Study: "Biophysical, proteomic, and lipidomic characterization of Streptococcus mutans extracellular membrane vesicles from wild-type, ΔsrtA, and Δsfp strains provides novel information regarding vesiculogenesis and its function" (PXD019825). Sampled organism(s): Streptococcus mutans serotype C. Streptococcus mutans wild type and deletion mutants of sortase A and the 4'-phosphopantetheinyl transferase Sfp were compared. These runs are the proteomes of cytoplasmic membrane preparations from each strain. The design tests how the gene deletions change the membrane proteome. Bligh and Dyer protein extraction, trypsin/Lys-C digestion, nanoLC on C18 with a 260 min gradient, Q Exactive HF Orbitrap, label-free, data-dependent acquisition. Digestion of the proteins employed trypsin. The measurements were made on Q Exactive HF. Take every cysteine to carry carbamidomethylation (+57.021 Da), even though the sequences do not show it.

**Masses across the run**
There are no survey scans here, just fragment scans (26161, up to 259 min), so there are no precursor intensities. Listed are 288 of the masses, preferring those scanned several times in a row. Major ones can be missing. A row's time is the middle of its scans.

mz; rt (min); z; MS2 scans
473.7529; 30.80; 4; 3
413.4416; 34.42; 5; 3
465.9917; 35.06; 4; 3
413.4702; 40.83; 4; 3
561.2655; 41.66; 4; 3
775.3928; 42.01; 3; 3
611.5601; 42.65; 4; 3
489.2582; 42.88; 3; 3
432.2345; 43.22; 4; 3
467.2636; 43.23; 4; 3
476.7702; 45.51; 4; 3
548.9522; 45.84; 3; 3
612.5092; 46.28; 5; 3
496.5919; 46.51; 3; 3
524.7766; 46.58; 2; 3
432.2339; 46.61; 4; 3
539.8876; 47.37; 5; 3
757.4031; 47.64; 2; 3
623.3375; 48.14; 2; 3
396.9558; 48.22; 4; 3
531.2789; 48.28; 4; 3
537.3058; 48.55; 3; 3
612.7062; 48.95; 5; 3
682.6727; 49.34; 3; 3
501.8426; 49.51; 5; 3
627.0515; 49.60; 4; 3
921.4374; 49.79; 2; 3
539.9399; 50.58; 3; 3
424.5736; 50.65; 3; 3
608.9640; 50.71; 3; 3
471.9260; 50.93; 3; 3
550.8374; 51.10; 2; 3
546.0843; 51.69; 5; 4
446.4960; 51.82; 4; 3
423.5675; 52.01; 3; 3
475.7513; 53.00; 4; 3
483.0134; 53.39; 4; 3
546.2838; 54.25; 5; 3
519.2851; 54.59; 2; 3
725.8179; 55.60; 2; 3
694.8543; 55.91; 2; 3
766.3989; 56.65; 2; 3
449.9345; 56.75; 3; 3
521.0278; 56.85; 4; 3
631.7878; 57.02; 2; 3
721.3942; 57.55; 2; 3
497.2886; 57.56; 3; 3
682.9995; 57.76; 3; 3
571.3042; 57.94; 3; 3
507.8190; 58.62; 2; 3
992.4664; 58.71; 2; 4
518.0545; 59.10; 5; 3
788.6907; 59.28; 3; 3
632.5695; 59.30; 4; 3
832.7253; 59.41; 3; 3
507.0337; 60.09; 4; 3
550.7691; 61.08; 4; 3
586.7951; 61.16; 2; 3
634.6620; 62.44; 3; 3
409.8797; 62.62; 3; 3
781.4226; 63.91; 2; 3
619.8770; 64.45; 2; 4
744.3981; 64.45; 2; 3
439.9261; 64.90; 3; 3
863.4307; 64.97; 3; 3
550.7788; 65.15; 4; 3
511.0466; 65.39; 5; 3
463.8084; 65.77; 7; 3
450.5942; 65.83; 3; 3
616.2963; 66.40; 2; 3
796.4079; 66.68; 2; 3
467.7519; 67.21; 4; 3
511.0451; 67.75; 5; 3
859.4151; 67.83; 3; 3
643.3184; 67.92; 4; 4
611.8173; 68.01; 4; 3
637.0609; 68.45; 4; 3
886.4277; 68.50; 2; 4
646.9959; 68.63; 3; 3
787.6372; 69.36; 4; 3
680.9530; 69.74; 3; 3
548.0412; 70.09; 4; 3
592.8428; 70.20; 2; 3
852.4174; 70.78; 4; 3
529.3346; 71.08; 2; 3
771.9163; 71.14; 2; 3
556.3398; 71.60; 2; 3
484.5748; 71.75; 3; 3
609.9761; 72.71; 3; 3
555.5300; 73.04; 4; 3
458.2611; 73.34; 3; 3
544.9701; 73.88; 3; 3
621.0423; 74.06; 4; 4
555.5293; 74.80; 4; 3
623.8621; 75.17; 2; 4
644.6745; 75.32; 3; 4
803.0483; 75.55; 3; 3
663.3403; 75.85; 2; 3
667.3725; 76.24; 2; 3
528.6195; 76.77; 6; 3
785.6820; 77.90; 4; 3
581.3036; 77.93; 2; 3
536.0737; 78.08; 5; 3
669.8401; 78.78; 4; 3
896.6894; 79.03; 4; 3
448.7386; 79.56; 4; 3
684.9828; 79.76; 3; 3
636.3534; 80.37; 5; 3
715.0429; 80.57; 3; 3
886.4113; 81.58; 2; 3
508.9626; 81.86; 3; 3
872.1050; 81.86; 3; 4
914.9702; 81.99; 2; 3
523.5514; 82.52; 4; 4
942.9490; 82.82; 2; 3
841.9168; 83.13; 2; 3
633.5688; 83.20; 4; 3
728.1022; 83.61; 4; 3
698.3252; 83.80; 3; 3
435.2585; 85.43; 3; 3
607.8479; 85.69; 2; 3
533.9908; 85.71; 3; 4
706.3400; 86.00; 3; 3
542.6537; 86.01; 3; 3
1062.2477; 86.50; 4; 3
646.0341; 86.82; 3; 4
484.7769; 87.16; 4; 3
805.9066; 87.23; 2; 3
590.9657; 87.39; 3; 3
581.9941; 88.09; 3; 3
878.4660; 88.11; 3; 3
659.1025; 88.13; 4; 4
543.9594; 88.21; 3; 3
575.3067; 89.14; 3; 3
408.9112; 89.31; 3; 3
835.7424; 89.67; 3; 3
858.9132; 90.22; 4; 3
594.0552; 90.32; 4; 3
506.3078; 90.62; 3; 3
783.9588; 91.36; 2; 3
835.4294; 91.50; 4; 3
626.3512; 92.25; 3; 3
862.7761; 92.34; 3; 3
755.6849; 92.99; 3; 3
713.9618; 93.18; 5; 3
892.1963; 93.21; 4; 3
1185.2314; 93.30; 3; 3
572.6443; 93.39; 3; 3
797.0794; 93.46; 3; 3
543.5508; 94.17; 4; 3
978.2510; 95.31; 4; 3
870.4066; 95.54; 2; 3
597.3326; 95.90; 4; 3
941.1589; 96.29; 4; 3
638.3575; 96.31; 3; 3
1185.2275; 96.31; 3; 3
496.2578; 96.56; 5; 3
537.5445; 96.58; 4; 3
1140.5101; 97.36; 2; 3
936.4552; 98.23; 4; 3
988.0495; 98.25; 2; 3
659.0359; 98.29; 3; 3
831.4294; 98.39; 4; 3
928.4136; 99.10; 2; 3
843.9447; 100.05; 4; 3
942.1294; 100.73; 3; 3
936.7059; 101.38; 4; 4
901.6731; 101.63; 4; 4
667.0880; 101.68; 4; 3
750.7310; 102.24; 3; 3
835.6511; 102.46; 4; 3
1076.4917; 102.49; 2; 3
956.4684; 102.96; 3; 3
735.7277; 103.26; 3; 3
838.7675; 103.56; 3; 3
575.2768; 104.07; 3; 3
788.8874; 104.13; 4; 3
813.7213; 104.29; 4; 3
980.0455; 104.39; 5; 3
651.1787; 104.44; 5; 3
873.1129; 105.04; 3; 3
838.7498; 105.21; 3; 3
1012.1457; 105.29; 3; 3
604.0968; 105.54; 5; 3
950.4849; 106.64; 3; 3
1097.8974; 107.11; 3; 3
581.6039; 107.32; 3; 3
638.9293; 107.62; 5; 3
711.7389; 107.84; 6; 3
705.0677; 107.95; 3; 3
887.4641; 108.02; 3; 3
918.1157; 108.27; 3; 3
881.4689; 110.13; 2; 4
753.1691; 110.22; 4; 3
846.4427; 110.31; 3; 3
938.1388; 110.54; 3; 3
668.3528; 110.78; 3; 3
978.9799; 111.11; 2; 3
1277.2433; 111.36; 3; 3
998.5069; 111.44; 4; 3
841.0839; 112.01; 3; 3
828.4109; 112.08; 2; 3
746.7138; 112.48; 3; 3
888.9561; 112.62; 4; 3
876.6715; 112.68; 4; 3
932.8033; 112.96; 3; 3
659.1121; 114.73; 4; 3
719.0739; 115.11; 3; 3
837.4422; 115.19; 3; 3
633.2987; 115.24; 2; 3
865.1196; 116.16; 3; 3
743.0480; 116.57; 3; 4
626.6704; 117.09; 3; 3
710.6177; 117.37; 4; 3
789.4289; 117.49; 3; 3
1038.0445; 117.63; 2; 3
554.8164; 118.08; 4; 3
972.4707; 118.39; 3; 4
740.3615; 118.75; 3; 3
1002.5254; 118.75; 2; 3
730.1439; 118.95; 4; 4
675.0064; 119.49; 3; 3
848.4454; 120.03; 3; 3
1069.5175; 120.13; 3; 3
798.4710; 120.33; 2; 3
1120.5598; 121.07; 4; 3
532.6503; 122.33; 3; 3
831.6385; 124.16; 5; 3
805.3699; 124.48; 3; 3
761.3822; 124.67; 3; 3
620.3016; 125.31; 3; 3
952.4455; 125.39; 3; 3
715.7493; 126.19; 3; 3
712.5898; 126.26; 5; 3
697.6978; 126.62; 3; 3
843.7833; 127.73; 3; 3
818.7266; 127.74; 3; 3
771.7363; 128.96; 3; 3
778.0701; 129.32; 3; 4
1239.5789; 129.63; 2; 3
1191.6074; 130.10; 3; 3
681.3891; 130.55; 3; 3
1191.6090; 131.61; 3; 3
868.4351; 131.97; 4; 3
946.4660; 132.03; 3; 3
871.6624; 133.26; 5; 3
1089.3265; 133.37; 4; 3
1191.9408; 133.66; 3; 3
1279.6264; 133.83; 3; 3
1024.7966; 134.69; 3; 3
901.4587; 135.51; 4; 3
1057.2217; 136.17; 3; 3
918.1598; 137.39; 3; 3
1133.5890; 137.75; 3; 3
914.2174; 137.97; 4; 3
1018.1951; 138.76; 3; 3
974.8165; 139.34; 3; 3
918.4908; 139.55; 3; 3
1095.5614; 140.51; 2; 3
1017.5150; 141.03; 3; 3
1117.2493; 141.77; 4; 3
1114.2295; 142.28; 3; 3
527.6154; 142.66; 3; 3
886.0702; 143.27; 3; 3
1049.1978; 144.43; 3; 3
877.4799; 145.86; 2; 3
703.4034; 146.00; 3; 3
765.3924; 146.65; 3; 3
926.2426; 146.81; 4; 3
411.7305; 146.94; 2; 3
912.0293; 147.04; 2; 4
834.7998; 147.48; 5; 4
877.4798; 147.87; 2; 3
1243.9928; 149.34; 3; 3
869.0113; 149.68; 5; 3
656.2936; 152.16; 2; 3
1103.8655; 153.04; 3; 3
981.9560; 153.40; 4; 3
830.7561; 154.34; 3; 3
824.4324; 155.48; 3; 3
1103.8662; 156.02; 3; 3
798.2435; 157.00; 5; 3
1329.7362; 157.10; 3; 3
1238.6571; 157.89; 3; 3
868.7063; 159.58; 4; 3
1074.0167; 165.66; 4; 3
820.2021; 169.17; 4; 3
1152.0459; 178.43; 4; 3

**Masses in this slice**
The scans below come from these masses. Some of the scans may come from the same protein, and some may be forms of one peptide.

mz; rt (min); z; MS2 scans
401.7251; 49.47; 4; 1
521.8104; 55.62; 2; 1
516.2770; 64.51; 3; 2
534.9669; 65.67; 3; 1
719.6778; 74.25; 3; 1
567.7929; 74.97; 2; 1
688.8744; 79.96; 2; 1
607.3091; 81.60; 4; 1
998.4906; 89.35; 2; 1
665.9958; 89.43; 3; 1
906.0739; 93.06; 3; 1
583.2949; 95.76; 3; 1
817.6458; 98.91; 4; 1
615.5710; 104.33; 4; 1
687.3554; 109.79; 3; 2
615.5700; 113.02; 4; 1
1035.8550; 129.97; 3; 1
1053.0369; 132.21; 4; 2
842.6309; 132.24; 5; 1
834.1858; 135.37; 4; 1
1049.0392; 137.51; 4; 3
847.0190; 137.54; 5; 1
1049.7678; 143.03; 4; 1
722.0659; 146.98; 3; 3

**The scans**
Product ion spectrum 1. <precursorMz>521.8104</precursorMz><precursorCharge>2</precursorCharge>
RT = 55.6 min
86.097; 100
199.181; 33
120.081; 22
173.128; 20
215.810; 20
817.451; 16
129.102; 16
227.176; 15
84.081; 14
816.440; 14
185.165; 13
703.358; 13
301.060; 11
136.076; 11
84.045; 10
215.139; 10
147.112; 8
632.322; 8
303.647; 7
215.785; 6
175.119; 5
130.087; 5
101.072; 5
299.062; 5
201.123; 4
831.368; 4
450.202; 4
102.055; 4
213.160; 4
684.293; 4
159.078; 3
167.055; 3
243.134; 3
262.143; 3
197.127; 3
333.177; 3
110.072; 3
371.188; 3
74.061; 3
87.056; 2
Possible identities:
1. LLIAGELADK (prob. 99%)
Source protein: PepQ (pepQ, O30666)
Assigned peaks: {"84.05": "Imm-E-H2O", "84.08": "Imm-K-NH3", "86.10": "Imm-L/I", "102.06": "Imm-E", "129.10": "y1-H2O", "130.09": "y1-NH3", "147.11": "y1", "199.18": "a2", "215.14": "internal EL-CO", "227.18": "b2", "243.13": "internal EL", "262.14": "y2", "333.18": "y3", "371.19": "internal IAGE", "632.32": "y6", "703.36": "y7", "816.44": "y8"}

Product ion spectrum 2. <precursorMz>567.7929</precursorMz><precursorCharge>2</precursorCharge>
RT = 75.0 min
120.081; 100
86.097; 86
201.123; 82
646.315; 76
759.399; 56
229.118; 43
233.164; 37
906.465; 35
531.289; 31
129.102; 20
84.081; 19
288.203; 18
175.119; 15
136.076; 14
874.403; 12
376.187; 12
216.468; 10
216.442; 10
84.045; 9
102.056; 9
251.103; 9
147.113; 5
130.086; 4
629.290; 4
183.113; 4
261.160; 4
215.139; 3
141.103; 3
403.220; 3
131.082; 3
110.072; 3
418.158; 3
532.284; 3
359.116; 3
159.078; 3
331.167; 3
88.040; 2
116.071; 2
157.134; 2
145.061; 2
Possible identities:
1. DLFIN(deam)NEIR (prob. 98%)
Source protein: Translation initiation factor IF-3 (infC, Q8DV22)
Assigned peaks: {"84.05": "Imm-E-H2O", "86.10": "Imm-L/I", "88.04": "a1", "102.06": "Imm-E", "120.08": "Imm-F", "175.12": "y1", "201.12": "a2", "229.12": "b2", "233.16": "internal LF-CO", "261.16": "internal LF", "288.20": "y2", "359.12": "internal N(deam)NE", "376.19": "b3", "531.29": "y4", "629.29": "y5-NH3", "646.32": "y5", "759.40": "y6", "906.47": "y7"}

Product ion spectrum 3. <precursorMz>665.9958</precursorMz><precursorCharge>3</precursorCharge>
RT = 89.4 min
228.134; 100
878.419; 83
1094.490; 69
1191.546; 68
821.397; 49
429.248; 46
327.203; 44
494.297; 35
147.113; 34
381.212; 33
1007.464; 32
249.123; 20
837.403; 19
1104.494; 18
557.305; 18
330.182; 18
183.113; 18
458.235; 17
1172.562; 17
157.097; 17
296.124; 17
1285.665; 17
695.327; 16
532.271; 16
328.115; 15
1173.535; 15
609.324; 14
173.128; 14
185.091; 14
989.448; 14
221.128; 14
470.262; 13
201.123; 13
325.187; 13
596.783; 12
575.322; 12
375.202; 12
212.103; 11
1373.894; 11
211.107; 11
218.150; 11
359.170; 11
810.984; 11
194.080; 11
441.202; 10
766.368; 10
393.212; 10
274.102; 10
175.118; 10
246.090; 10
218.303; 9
Possible identities:
1. VQVVTFMPSEGPDDLYAK (prob. 99%)
Source protein: PTS system mannose-specific EIIAB component (IGS65_009095, A0AAX1K2V9)
Assigned peaks: {"147.11": "y1", "157.10": "internal PS-CO", "185.09": "internal PS", "201.12": "y2-NH3", "211.11": "b2-NH3", "218.15": "y2", "221.13": "internal TF-CO", "228.13": "b2", "249.12": "internal TF", "274.10": "internal SEG", "327.20": "b3", "328.12": "internal PDD", "381.21": "y3", "494.30": "y4", "609.32": "y5", "821.40": "y7", "878.42": "y8", "989.45": "y9-H2O", "1007.46": "y9", "1094.49": "y10", "1173.54": "y11-H2O", "1191.55": "y11"}

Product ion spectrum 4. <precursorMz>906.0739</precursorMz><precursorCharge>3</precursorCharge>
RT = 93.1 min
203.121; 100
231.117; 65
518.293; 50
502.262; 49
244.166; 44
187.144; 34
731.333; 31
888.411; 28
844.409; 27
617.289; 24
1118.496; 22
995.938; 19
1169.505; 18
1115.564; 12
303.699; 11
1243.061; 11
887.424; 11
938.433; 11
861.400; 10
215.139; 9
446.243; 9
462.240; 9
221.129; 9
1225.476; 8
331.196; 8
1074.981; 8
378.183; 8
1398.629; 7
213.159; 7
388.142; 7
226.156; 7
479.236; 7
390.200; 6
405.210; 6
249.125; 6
Possible identities: unknown

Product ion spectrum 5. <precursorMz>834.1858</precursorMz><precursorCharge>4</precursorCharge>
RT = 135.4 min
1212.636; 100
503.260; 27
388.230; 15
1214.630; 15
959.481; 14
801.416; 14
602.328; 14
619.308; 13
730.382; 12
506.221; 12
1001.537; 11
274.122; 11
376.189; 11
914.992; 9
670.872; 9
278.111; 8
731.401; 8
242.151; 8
Possible identities:
1. DIYNICLEAQLTALDFIKPGVSAAQVDAAAR (prob. 90%)
Source protein: PepQ (pepQ, O30666)
Assigned peaks: {"242.15": "internal QL", "274.12": "internal IC", "278.11": "internal YN", "376.19": "internal LDF", "388.23": "y4", "503.26": "y5", "506.22": "b4", "602.33": "y6", "619.31": "b5", "670.87": "y14 2+", "730.38": "y7", "801.42": "y8", "914.99": "y18 2+", "959.48": "y10", "1212.64": "y13"}

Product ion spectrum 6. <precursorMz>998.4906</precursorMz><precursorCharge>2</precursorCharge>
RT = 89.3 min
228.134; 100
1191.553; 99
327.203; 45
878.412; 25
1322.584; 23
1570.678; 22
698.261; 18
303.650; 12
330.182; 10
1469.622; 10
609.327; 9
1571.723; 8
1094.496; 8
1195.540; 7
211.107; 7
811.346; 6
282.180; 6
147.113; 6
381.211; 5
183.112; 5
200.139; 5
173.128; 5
Same neutral mass as scan 3, at another charge and at about the same time. Recurring here: that scan's b2, b3, y1, y3, y5, y8, y10 and y11.
Possible identities:
1. VQVVTFMPSEGPDDLYAK (prob. 99%)
Source protein: PTS system mannose-specific EIIAB component (IGS65_009095, A0AAX1K2V9)
Assigned peaks: {"147.11": "y1", "200.14": "a2", "211.11": "b2-NH3", "228.13": "b2", "327.20": "b3", "381.21": "y3", "609.33": "y5", "878.41": "y8", "1094.50": "y10", "1191.55": "y11", "1322.58": "y12"}

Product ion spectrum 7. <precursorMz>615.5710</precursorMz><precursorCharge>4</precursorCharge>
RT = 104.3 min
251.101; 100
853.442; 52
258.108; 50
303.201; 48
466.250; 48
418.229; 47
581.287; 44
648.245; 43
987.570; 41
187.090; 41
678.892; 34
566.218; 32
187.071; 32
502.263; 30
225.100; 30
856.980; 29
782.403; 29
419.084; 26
Possible identities:
1. MMDAAAGVEQVAANIIKEAKDGVK (prob. 90%)
Source protein: PTS system mannose-specific EIIAB component (IGS65_009095, A0AAX1K2V9)
Assigned peaks: {"258.11": "internal DAA", "303.20": "y3", "418.23": "y4", "648.25": "b7", "678.89": "y13 2+", "856.98": "y16 2+", "987.57": "y9"}

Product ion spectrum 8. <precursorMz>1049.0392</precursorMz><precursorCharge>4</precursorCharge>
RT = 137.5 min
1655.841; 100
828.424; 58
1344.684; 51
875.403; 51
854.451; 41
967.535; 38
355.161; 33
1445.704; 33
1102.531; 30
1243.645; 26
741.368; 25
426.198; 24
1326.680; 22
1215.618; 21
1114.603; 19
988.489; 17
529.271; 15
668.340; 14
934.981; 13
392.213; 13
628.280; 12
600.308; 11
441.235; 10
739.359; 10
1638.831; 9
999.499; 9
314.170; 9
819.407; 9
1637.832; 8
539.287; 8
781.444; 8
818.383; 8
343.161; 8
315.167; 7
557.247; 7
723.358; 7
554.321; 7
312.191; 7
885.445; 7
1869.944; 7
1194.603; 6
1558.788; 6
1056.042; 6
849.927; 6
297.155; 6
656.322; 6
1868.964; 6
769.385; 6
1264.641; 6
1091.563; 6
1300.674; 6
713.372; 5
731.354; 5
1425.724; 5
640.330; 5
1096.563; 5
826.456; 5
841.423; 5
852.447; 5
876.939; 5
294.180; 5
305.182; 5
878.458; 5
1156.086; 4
Possible identities:
1. FGNTHALILFETPQEALEAIEGGVPITELNIGSMAHSTGK (prob. 99%)
Source protein: PTS system mannose-specific EIIAB component (IGS65_009095, A0AAX1K2V9)
Assigned peaks: {"294.18": "internal PIT-H2O", "305.18": "y3", "312.19": "internal PIT", "314.17": "internal EAL", "343.16": "internal EGGV", "355.16": "internal PQE", "392.21": "y4", "426.20": "internal PQEA", "441.24": "internal PITE", "529.27": "y5", "554.32": "internal PITEL", "557.25": "b5", "600.31": "y6", "628.28": "b6", "713.37": "a7", "723.36": "y14 2+", "731.35": "y7", "741.37": "b7", "818.38": "y8", "826.46": "a8", "828.42": "y16 2+", "849.93": "b15 2+", "854.45": "b8", "875.40": "y9", "876.94": "b16-NH3 2+", "885.45": "b16 2+", "934.98": "y19 2+", "967.54": "b9", "988.49": "y10", "999.50": "y20 2+", "1056.04": "y21 2+", "1091.56": "y22 2+", "1102.53": "y11", "1114.60": "b10", "1156.09": "y23 2+", "1215.62": "y12", "1243.65": "b11", "1326.68": "b12-H2O", "1344.68": "b12", "1445.70": "y14", "1558.79": "y15", "1637.83": "y16-H2O", "1638.83": "y16-H2O iso1", "1655.84": "y16", "1868.96": "y19"}

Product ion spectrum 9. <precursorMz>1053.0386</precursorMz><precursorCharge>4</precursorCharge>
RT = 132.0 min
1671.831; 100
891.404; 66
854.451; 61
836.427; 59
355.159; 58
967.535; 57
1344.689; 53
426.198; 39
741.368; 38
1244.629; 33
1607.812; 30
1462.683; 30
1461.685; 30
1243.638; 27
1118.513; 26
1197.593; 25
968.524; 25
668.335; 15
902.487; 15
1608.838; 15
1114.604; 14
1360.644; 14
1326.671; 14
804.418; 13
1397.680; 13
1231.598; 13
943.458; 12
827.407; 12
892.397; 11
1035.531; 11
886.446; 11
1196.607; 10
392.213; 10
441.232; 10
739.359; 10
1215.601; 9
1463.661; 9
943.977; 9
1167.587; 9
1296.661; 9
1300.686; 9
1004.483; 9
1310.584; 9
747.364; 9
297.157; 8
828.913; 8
Against scan 8, the neutral mass is about 16.00 Da heavier. Shared peaks include that scan's b7, b8, b9, b10, b11, b12 and y4. Shifted by that mass: that scan's y9 to 891.40, y10 to 1004.48, y11 to 1118.51, y12 to 1231.60, y14 to 1461.69.
Possible identities:
1. FGNTHALILFETPQEALEAIEGGVPITELNIGSM(ox)AHSTGK (prob. 90%)
Source protein: PTS system mannose-specific EIIAB component (IGS65_009095, A0AAX1K2V9)
Assigned peaks: {"355.16": "internal PQE", "392.21": "y4", "426.20": "internal PQEA", "441.23": "internal PITE", "741.37": "b7", "804.42": "y16-CH4SO 2+", "827.41": "y16-H2O 2+", "836.43": "y16 2+", "854.45": "b8", "891.40": "y9", "967.54": "b9", "1004.48": "y10", "1114.60": "b10", "1118.51": "y11", "1231.60": "y12", "1243.64": "b11", "1296.66": "y13-CH4SO", "1326.67": "b12-H2O", "1344.69": "b12", "1360.64": "y13", "1461.69": "y14", "1462.68": "y14 iso1", "1671.83": "y16"}

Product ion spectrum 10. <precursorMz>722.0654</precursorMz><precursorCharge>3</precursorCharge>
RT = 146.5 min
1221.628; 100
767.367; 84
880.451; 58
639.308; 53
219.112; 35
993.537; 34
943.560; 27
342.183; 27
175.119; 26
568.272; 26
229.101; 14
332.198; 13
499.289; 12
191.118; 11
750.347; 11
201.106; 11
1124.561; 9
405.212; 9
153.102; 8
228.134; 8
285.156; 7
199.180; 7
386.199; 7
Possible identities:
1. FAIITGLNLPMLIQAYTER (prob. 99%)
Source protein: PTS system mannose-specific EIIAB component (IGS65_009095, A0AAX1K2V9)
Assigned peaks: {"175.12": "y1", "191.12": "a2", "201.11": "internal PM-CO", "219.11": "b2", "228.13": "internal LN", "229.10": "internal PM", "285.16": "internal GLN", "332.20": "b3", "342.18": "internal LPM", "405.21": "y3", "568.27": "y4", "639.31": "y5", "750.35": "y6-NH3", "767.37": "y6", "880.45": "y7", "943.56": "b9", "993.54": "y8", "1221.63": "y10"}

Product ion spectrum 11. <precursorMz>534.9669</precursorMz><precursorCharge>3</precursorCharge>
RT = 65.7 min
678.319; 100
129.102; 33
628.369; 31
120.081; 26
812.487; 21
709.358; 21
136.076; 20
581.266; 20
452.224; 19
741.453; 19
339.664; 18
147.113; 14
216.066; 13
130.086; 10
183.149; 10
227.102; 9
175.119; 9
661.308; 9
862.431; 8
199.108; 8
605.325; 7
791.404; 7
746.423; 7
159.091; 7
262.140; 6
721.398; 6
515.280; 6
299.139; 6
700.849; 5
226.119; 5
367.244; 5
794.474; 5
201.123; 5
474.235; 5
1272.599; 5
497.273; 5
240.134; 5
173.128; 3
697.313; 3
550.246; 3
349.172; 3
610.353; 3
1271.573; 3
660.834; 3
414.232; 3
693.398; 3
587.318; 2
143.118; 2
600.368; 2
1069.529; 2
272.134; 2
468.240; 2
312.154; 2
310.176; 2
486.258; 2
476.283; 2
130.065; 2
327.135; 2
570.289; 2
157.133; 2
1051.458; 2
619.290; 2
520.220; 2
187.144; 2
Possible identities:
1. KAVDTILALPEYNR (prob. 99%)
Source protein: Stress response protein possible glycosyltransferase involved in cell wall biogenesis (csbB, Q8DRY8)
Assigned peaks: {"136.08": "Imm-Y", "175.12": "y1", "199.11": "b4-NH3 2+", "227.10": "internal PE", "272.13": "y2-NH3", "339.66": "y5 2+", "414.23": "b4", "452.22": "y3", "497.27": "b5-H2O", "515.28": "b5", "581.27": "y4", "600.37": "a6", "610.35": "b6-H2O", "628.37": "b6", "678.32": "y5", "741.45": "b7", "791.40": "y6", "794.47": "b8-H2O", "812.49": "b8"}
Further peaks fit a co-eluting peptide: FKDITLPIRPQEFSNSDK/4 at m/z 534.53, with y1 147.11, y2 262.14, y3 349.17, y5 550.25, b5 605.33, y6 697.31

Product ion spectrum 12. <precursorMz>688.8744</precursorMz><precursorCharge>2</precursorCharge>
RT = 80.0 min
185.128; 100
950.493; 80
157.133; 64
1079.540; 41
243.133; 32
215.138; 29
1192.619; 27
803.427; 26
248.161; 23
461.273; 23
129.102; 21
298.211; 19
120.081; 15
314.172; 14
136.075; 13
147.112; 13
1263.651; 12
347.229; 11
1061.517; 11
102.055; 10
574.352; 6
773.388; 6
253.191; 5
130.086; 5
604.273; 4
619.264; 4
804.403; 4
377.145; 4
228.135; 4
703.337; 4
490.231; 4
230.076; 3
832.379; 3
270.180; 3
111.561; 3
Possible identities:
1. IALEFDNLNVTK (prob. 99%)
Source protein: PepQ (pepQ, O30666)
Assigned peaks: {"102.06": "Imm-E", "120.08": "Imm-F", "129.10": "y1-H2O", "130.09": "y1-NH3", "147.11": "y1", "157.13": "a2", "185.13": "b2", "215.14": "internal LE-CO", "228.14": "internal NL", "230.08": "internal DN", "243.13": "internal LE", "248.16": "y2", "298.21": "b3", "314.17": "internal ALE", "347.23": "y3", "377.15": "internal FDN", "461.27": "y4", "490.23": "internal FDNL", "574.35": "y5", "803.43": "y7", "950.49": "y8", "1061.52": "y9-H2O", "1079.54": "y9", "1192.62": "y10", "1263.65": "y11"}

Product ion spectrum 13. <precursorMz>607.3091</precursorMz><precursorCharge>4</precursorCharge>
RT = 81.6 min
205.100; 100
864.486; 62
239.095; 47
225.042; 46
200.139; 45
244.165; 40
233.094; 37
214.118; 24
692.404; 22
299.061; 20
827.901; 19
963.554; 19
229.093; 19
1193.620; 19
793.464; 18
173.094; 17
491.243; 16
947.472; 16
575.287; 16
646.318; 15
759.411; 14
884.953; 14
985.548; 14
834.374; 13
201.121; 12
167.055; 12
Possible identities:
1. TMVNNVISMDKDDVATFEKLR (prob. 90%)
Source protein: PTS system mannose-specific EIIAB component (IGS65_009095, A0AAX1K2V9)
Assigned peaks: {"200.14": "y3-NH3 2+", "201.12": "internal IS", "205.10": "a2", "214.12": "internal VN", "229.09": "internal NN", "233.09": "b2", "692.40": "y5", "827.90": "y14 2+", "864.49": "y7", "963.55": "y8"}

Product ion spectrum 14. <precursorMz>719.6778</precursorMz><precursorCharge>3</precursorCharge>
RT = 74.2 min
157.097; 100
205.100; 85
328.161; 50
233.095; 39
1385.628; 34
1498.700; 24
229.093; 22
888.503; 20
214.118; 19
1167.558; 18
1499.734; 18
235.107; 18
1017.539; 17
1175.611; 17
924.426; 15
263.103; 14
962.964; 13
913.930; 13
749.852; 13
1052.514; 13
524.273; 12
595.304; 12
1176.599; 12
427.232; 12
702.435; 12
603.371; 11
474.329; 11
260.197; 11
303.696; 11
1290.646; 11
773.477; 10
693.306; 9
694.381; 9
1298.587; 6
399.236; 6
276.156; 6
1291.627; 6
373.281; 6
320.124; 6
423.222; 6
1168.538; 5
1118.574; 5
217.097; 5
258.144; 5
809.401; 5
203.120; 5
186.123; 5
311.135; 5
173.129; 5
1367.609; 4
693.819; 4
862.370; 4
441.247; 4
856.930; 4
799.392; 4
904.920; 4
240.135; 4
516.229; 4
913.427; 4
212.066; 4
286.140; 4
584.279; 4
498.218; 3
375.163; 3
Against scan 13, the neutral mass is about 269.20 Da lighter. Shared peaks include scan 13's b2. Shifted by that mass, divided by the ion's charge: scan 13's y7 to 595.30 (y5 here), y14 2+ to 693.31 (y12 2+ here).
Possible identities:
1. TMVNNVISMDKDDVATFEK (prob. 99%)
Source protein: PTS system mannose-specific EIIAB component (IGS65_009095, A0AAX1K2V9)
Assigned peaks: {"186.12": "internal VN-CO", "205.10": "a2", "214.12": "internal VN", "229.09": "internal NN", "233.10": "b2", "258.14": "y2-H2O", "276.16": "y2", "286.14": "internal DVA", "328.16": "internal VNN", "423.22": "y3", "427.23": "internal VNNV", "441.25": "internal NNVI", "524.27": "y4", "584.28": "y10 2+", "595.30": "y5", "693.31": "y12 2+", "694.38": "y6", "749.85": "y13 2+", "799.39": "y14 2+", "809.40": "y7", "904.92": "y16-NH3 2+", "913.43": "y16 2+", "924.43": "y8", "962.96": "y17 2+", "1052.51": "y9", "1167.56": "y10", "1298.59": "y11", "1367.61": "y12-H2O", "1385.63": "y12", "1498.70": "y13"}

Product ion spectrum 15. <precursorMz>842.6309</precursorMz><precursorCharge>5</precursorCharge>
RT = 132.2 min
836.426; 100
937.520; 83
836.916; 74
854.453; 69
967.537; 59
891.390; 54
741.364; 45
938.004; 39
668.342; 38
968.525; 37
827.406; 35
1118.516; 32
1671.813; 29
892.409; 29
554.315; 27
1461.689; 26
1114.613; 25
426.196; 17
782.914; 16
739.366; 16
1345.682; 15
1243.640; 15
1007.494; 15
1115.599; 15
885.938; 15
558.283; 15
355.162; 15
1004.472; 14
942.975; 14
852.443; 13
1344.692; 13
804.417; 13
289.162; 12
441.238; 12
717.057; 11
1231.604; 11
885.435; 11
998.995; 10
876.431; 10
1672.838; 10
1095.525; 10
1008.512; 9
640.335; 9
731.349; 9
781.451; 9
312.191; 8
The same neutral mass as scan 9, in a different charge state and at about the same time. Shared peaks include that scan's b12, y9, y10, y11, y12, y14, y16 and y16 2+.
Possible identities:
1. FGNTHALILFETPQEALEAIEGGVPITELNIGSM(ox)AHSTGK (prob. 90%)
Source protein: PTS system mannose-specific EIIAB component (IGS65_009095, A0AAX1K2V9)
Assigned peaks: {"312.19": "internal PIT", "355.16": "internal PQE", "426.20": "internal PQEA", "554.32": "internal PITEL", "731.35": "y14 2+", "741.36": "b7", "804.42": "y16-CH4SO 2+", "827.41": "y16-H2O 2+", "836.43": "y16 2+", "854.45": "b8", "876.43": "b16-H2O 2+", "885.44": "b16 2+", "885.94": "b16 2+ iso1", "891.39": "y9", "942.98": "y19 2+", "967.54": "b9", "999.00": "y20-NH3 2+", "1004.47": "y10", "1007.49": "y20 2+", "1114.61": "b10", "1118.52": "y11", "1231.60": "y12", "1243.64": "b11", "1344.69": "b12", "1461.69": "y14", "1671.81": "y16"}

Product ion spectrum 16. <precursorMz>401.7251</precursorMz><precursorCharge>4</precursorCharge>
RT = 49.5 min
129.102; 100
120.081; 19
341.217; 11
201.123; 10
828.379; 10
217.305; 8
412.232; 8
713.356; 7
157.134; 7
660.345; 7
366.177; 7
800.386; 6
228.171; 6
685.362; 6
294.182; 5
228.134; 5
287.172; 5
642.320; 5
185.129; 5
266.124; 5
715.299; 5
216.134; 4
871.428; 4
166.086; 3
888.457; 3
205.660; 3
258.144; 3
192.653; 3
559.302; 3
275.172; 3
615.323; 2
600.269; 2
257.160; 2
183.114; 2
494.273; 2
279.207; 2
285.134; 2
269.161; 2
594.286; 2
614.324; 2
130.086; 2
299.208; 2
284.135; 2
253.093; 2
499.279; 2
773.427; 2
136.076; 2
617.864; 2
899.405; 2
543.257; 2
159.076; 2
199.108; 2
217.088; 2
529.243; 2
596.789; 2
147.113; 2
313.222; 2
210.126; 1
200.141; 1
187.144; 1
Possible identities: unknown

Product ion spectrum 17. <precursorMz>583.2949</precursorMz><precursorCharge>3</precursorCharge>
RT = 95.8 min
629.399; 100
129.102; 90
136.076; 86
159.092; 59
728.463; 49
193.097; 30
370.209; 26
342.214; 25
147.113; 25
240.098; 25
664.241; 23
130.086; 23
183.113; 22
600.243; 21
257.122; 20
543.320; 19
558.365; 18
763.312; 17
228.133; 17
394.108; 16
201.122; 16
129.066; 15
Possible identities:
1. M(ox)MDAAAGVEQVAANIIK (prob. 60%)
2. MM(ox)DAAAGVEQVAANIIK (prob. 30%)
Too few site-determining ions to place the modification firmly.
Source protein: PTS system mannose-specific EIIAB component (IGS65_009095, A0AAX1K2V9)
Assigned peaks, taking the likeliest candidate: {"129.10": "y1-H2O", "130.09": "y1-NH3", "147.11": "y1", "228.13": "internal AGV", "257.12": "internal AAN", "370.21": "internal QVAA", "394.11": "b3", "558.37": "y5", "600.24": "b7-CH4SO", "629.40": "y6", "664.24": "b7", "728.46": "y7", "763.31": "b8"}

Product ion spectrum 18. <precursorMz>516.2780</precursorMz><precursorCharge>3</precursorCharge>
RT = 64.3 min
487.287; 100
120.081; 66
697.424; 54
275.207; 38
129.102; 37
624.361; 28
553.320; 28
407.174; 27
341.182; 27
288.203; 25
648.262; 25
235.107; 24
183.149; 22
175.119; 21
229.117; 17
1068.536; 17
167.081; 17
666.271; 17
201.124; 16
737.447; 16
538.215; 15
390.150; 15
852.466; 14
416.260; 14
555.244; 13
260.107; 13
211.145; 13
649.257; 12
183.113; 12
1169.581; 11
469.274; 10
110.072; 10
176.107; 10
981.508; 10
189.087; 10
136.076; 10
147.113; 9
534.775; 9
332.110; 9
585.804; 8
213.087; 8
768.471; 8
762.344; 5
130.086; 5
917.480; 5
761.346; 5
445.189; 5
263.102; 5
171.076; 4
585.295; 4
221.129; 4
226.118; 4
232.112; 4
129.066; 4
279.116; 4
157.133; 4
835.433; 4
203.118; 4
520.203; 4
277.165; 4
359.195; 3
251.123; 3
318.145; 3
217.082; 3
Possible identities:
1. QMFMQLAPIPDKK (prob. 99%)
Source protein: Translation initiation factor IF-3 (infC, Q8DV22)
Assigned peaks: {"120.08": "Imm-F", "129.10": "y1-H2O", "130.09": "y1-NH3", "147.11": "y1", "183.15": "internal PI-CO", "211.15": "internal PI", "213.09": "internal PD", "232.11": "a2", "251.12": "internal MF-CO", "260.11": "b2", "275.21": "y2", "279.12": "internal MF", "341.18": "internal PDK", "390.15": "b3-NH3", "407.17": "b3", "469.27": "y4-H2O", "487.29": "y4", "520.20": "b4-H2O", "538.22": "b4", "648.26": "b5-H2O", "666.27": "b5", "697.42": "y6", "761.35": "b6-H2O", "768.47": "y7"}

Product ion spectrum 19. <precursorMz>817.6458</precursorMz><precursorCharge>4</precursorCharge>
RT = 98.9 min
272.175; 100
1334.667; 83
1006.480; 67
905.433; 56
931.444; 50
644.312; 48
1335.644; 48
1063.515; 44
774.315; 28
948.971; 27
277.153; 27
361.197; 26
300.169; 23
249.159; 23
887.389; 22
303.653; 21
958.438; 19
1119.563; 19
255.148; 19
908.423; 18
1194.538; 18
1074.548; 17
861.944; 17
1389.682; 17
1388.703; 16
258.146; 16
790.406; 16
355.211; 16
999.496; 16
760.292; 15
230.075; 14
Possible identities: unknown

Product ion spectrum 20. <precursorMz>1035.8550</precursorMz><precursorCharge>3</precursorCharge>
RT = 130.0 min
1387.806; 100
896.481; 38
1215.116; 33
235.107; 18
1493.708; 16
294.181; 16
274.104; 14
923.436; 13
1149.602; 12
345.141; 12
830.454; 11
Possible identities:
1. YATGDAVMLMDGDLQHPPALIPSFVTAFK (prob. 60%)
2. another sequence or form (prob. 40%)
Source protein: Stress response protein possible glycosyltransferase involved in cell wall biogenesis (csbB, Q8DRY8), if the peptide is right
Assigned peaks: {"235.11": "b2", "274.10": "internal TGD", "294.18": "y2", "345.14": "internal ATGD", "896.48": "y8", "1387.81": "y13"}

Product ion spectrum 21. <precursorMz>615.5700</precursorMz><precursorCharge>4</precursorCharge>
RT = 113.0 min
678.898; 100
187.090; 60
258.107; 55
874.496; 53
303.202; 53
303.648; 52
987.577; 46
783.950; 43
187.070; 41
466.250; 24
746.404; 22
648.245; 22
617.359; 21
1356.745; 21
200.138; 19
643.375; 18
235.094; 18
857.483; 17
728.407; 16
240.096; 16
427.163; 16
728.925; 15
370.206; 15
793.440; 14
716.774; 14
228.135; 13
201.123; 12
Same precursor as scan 7, but 9 min later. The peaks in common include that scan's b7, y3, y9 and y13 2+.
Possible identities:
1. MMDAAAGVEQVAANIIKEAKDGVK (prob. 90%)
Source protein: PTS system mannose-specific EIIAB component (IGS65_009095, A0AAX1K2V9)
Assigned peaks: {"187.07": "internal DA", "200.14": "internal AK", "228.14": "internal QV", "235.09": "a2", "240.10": "internal EQ-H2O", "258.11": "internal EQ", "303.20": "y3", "370.21": "internal QVAA", "617.36": "y6", "643.38": "y12 2+", "648.25": "b7", "678.90": "y13 2+", "746.40": "y7", "783.95": "y15-NH3 2+", "874.50": "y8", "987.58": "y9"}

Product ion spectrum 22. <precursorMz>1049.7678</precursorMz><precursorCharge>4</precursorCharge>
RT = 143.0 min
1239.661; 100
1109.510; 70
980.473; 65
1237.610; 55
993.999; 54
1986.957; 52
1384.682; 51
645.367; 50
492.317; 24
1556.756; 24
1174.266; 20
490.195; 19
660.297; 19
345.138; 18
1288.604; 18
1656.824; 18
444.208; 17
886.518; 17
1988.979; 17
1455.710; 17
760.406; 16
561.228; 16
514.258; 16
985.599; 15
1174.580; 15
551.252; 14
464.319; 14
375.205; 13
Possible identities:
1. YATGDAVMLMDGDLQHPPALIPSFVTAFKEGYDVVSGQR (prob. 90%)
Source protein: Stress response protein possible glycosyltransferase involved in cell wall biogenesis (csbB, Q8DRY8)
Assigned peaks: {"345.14": "internal ATGD", "490.20": "b5-H2O", "492.32": "internal PPALI", "561.23": "b6-H2O", "645.37": "y6", "660.30": "b7-H2O", "760.41": "y7", "980.47": "y9", "994.00": "y18 2+", "1109.51": "y10", "1237.61": "y11", "1239.66": "y23 2+", "1384.68": "y12", "1455.71": "y13", "1556.76": "y14", "1986.96": "y18"}

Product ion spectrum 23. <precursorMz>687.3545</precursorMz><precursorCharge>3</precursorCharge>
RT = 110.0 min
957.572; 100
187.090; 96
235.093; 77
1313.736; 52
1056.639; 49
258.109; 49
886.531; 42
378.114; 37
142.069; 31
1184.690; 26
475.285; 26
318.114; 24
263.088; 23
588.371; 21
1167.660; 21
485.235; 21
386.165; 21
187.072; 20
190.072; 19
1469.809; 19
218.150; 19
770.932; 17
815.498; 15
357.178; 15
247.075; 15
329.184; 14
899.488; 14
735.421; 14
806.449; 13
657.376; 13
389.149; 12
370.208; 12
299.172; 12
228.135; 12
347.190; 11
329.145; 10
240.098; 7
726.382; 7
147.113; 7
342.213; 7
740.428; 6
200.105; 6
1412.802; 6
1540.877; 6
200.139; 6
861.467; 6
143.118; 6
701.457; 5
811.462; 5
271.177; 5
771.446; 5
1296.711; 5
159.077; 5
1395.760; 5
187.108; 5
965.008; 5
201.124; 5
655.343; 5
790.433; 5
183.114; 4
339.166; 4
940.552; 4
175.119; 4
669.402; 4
Relative to scan 21, the neutral mass is about 399.21 Da lighter. Shifted by that mass: that scan's y6 to 218.15 (y2 here), y7 to 347.19 (y3 here), y8 to 475.29 (y4 here), y9 to 588.37 (y5 here).
Possible identities:
1. MMDAAAGVEQVAANIIKEAK (prob. 99%)
Source protein: PTS system mannose-specific EIIAB component (IGS65_009095, A0AAX1K2V9)
Assigned peaks: {"147.11": "y1", "159.08": "internal DA-CO", "187.07": "internal DA", "200.11": "internal AAG", "200.14": "y2-H2O", "201.12": "y2-NH3", "218.15": "y2", "228.14": "internal QV", "235.09": "a2", "240.10": "internal EQ-H2O", "247.08": "internal MD", "258.11": "internal EQ", "263.09": "b2", "299.17": "internal QVA", "318.11": "internal MDA", "329.15": "internal DAAA", "329.18": "y3-H2O", "339.17": "internal VEQ-H2O", "347.19": "y3", "357.18": "internal VEQ", "370.21": "internal QVAA", "378.11": "b3", "389.15": "internal MDAA", "475.29": "y4", "588.37": "y5", "657.38": "y12 2+", "701.46": "y6", "735.42": "y14 2+", "770.93": "y15 2+", "806.45": "y16 2+", "815.50": "y7", "886.53": "y8", "899.49": "y18 2+", "940.55": "y9-NH3", "957.57": "y9", "965.01": "y19 2+", "1056.64": "y10", "1167.66": "y11-NH3", "1184.69": "y11", "1296.71": "y12-NH3", "1313.74": "y12", "1395.76": "y13-NH3", "1412.80": "y13", "1469.81": "y14", "1540.88": "y15"}

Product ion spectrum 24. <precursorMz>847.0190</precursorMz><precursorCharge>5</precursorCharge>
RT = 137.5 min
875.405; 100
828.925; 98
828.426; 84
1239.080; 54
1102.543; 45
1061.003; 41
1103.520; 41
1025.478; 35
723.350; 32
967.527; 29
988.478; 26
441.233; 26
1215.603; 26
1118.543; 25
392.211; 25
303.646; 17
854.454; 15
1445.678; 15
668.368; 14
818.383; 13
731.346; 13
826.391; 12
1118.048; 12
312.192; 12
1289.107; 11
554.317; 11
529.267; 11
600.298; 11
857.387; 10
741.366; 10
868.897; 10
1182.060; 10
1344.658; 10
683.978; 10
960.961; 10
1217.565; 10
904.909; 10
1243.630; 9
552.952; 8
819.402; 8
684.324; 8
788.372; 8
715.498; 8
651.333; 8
Against scan 8, the neutral mass is about 37.93 Da heavier. Recurring here: that scan's y8, y9, y10, y11, y12, y14, y14 2+ and y16 2+. Shifted by that mass, divided by the ion's charge: scan 8's b15 2+ to 868.90.
Possible identities:
1. FGNTHALILFETPQEALEAIEGGVPITELNIGSMAHSTGK with a calcium ion in place of two protons (+37.947 Da); the site is not settled (prob. 90%)
Source protein: PTS system mannose-specific EIIAB component (IGS65_009095, A0AAX1K2V9)
Assigned peaks: {"312.19": "internal PIT", "392.21": "y4", "441.23": "internal PITE", "529.27": "y5", "554.32": "internal PITEL", "600.30": "y6", "723.35": "y14 2+", "731.35": "y7", "741.37": "b7", "818.38": "y8", "819.40": "y16-H2O 2+", "828.43": "y16 2+", "828.93": "y16 2+ iso1", "854.45": "b8", "857.39": "y9-H2O", "868.90": "b15 2+", "875.41": "y9", "960.96": "b17 2+", "967.53": "b9", "988.48": "y10", "1025.48": "b18 2+", "1061.00": "b19 2+", "1102.54": "y11", "1182.06": "b21 2+", "1215.60": "y12", "1239.08": "b23 2+", "1243.63": "b11", "1344.66": "y13", "1445.68": "y14"}

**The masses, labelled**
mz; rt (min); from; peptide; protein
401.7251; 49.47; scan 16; no label; -
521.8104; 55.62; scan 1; LLIAGELADK; pepQ
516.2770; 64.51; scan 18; QMFMQLAPIPDKK; infC
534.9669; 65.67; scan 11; KAVDTILALPEYNR; csbB
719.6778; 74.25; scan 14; TMVNNVISMDKDDVATFEK; PTS system mannose-specific EIIAB component (A0AAX1K2V9)
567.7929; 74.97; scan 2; DLFIN(deam)NEIR; infC
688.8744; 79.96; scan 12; IALEFDNLNVTK; pepQ
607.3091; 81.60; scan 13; TMVNNVISMDKDDVATFEKLR; PTS system mannose-specific EIIAB component (A0AAX1K2V9)
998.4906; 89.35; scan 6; VQVVTFMPSEGPDDLYAK; PTS system mannose-specific EIIAB component (A0AAX1K2V9)
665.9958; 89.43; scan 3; VQVVTFMPSEGPDDLYAK; PTS system mannose-specific EIIAB component (A0AAX1K2V9)
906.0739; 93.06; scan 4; no label; -
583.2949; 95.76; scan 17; M(ox)MDAAAGVEQVAANIIK (site uncertain); PTS system mannose-specific EIIAB component (A0AAX1K2V9)
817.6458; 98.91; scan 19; no label; -
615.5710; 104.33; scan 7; MMDAAAGVEQVAANIIKEAKDGVK; PTS system mannose-specific EIIAB component (A0AAX1K2V9)
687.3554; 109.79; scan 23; MMDAAAGVEQVAANIIKEAK; PTS system mannose-specific EIIAB component (A0AAX1K2V9)
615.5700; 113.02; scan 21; MMDAAAGVEQVAANIIKEAKDGVK; PTS system mannose-specific EIIAB component (A0AAX1K2V9)
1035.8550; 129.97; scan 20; YATGDAVMLMDGDLQHPPALIPSFVTAFK (uncertain); csbB, if the peptide is right
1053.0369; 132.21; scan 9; FGNTHALILFETPQEALEAIEGGVPITELNIGSM(ox)AHSTGK; PTS system mannose-specific EIIAB component (A0AAX1K2V9)
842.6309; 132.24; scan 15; FGNTHALILFETPQEALEAIEGGVPITELNIGSM(ox)AHSTGK; PTS system mannose-specific EIIAB component (A0AAX1K2V9)
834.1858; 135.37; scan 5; DIYNICLEAQLTALDFIKPGVSAAQVDAAAR; pepQ
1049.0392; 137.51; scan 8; FGNTHALILFETPQEALEAIEGGVPITELNIGSMAHSTGK; PTS system mannose-specific EIIAB component (A0AAX1K2V9)
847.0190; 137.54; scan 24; FGNTHALILFETPQEALEAIEGGVPITELNIGSMAHSTGK and a calcium ion in place of two protons (+37.947 Da), position not fixed by the fragments; PTS system mannose-specific EIIAB component (A0AAX1K2V9)
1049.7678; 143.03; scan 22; YATGDAVMLMDGDLQHPPALIPSFVTAFKEGYDVVSGQR; csbB
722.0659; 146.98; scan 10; FAIITGLNLPMLIQAYTER; PTS system mannose-specific EIIAB component (A0AAX1K2V9)

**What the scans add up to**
- Scans 1, 5 and 12: 3 peptides of PepQ (pepQ, O30666). These scans cover residues 97-108, 142-151 and 245-275 of its 359 residues.
- Scans 2 and 18: 2 peptides of Translation initiation factor IF-3 (infC, Q8DV22). These scans cover residues 8-16 and 164-176 of its 176 residues.
- Scans 3, 6, 7, 8, 9, 10, 13, 14, 15, 17, 21, 23 and 24: 8 peptides of PTS system mannose-specific EIIAB component (IGS65_009095, A0AAX1K2V9). These scans cover residues 31-48, 89-131 and 241-301 of its 330 residues.
- Scans 11 and 22: 2 peptides of Stress response protein possible glycosyltransferase involved in cell wall biogenesis (csbB, Q8DRY8). These scans cover residues 86-124 and 165-178 of its 319 residues. Scan 20 may belong here too.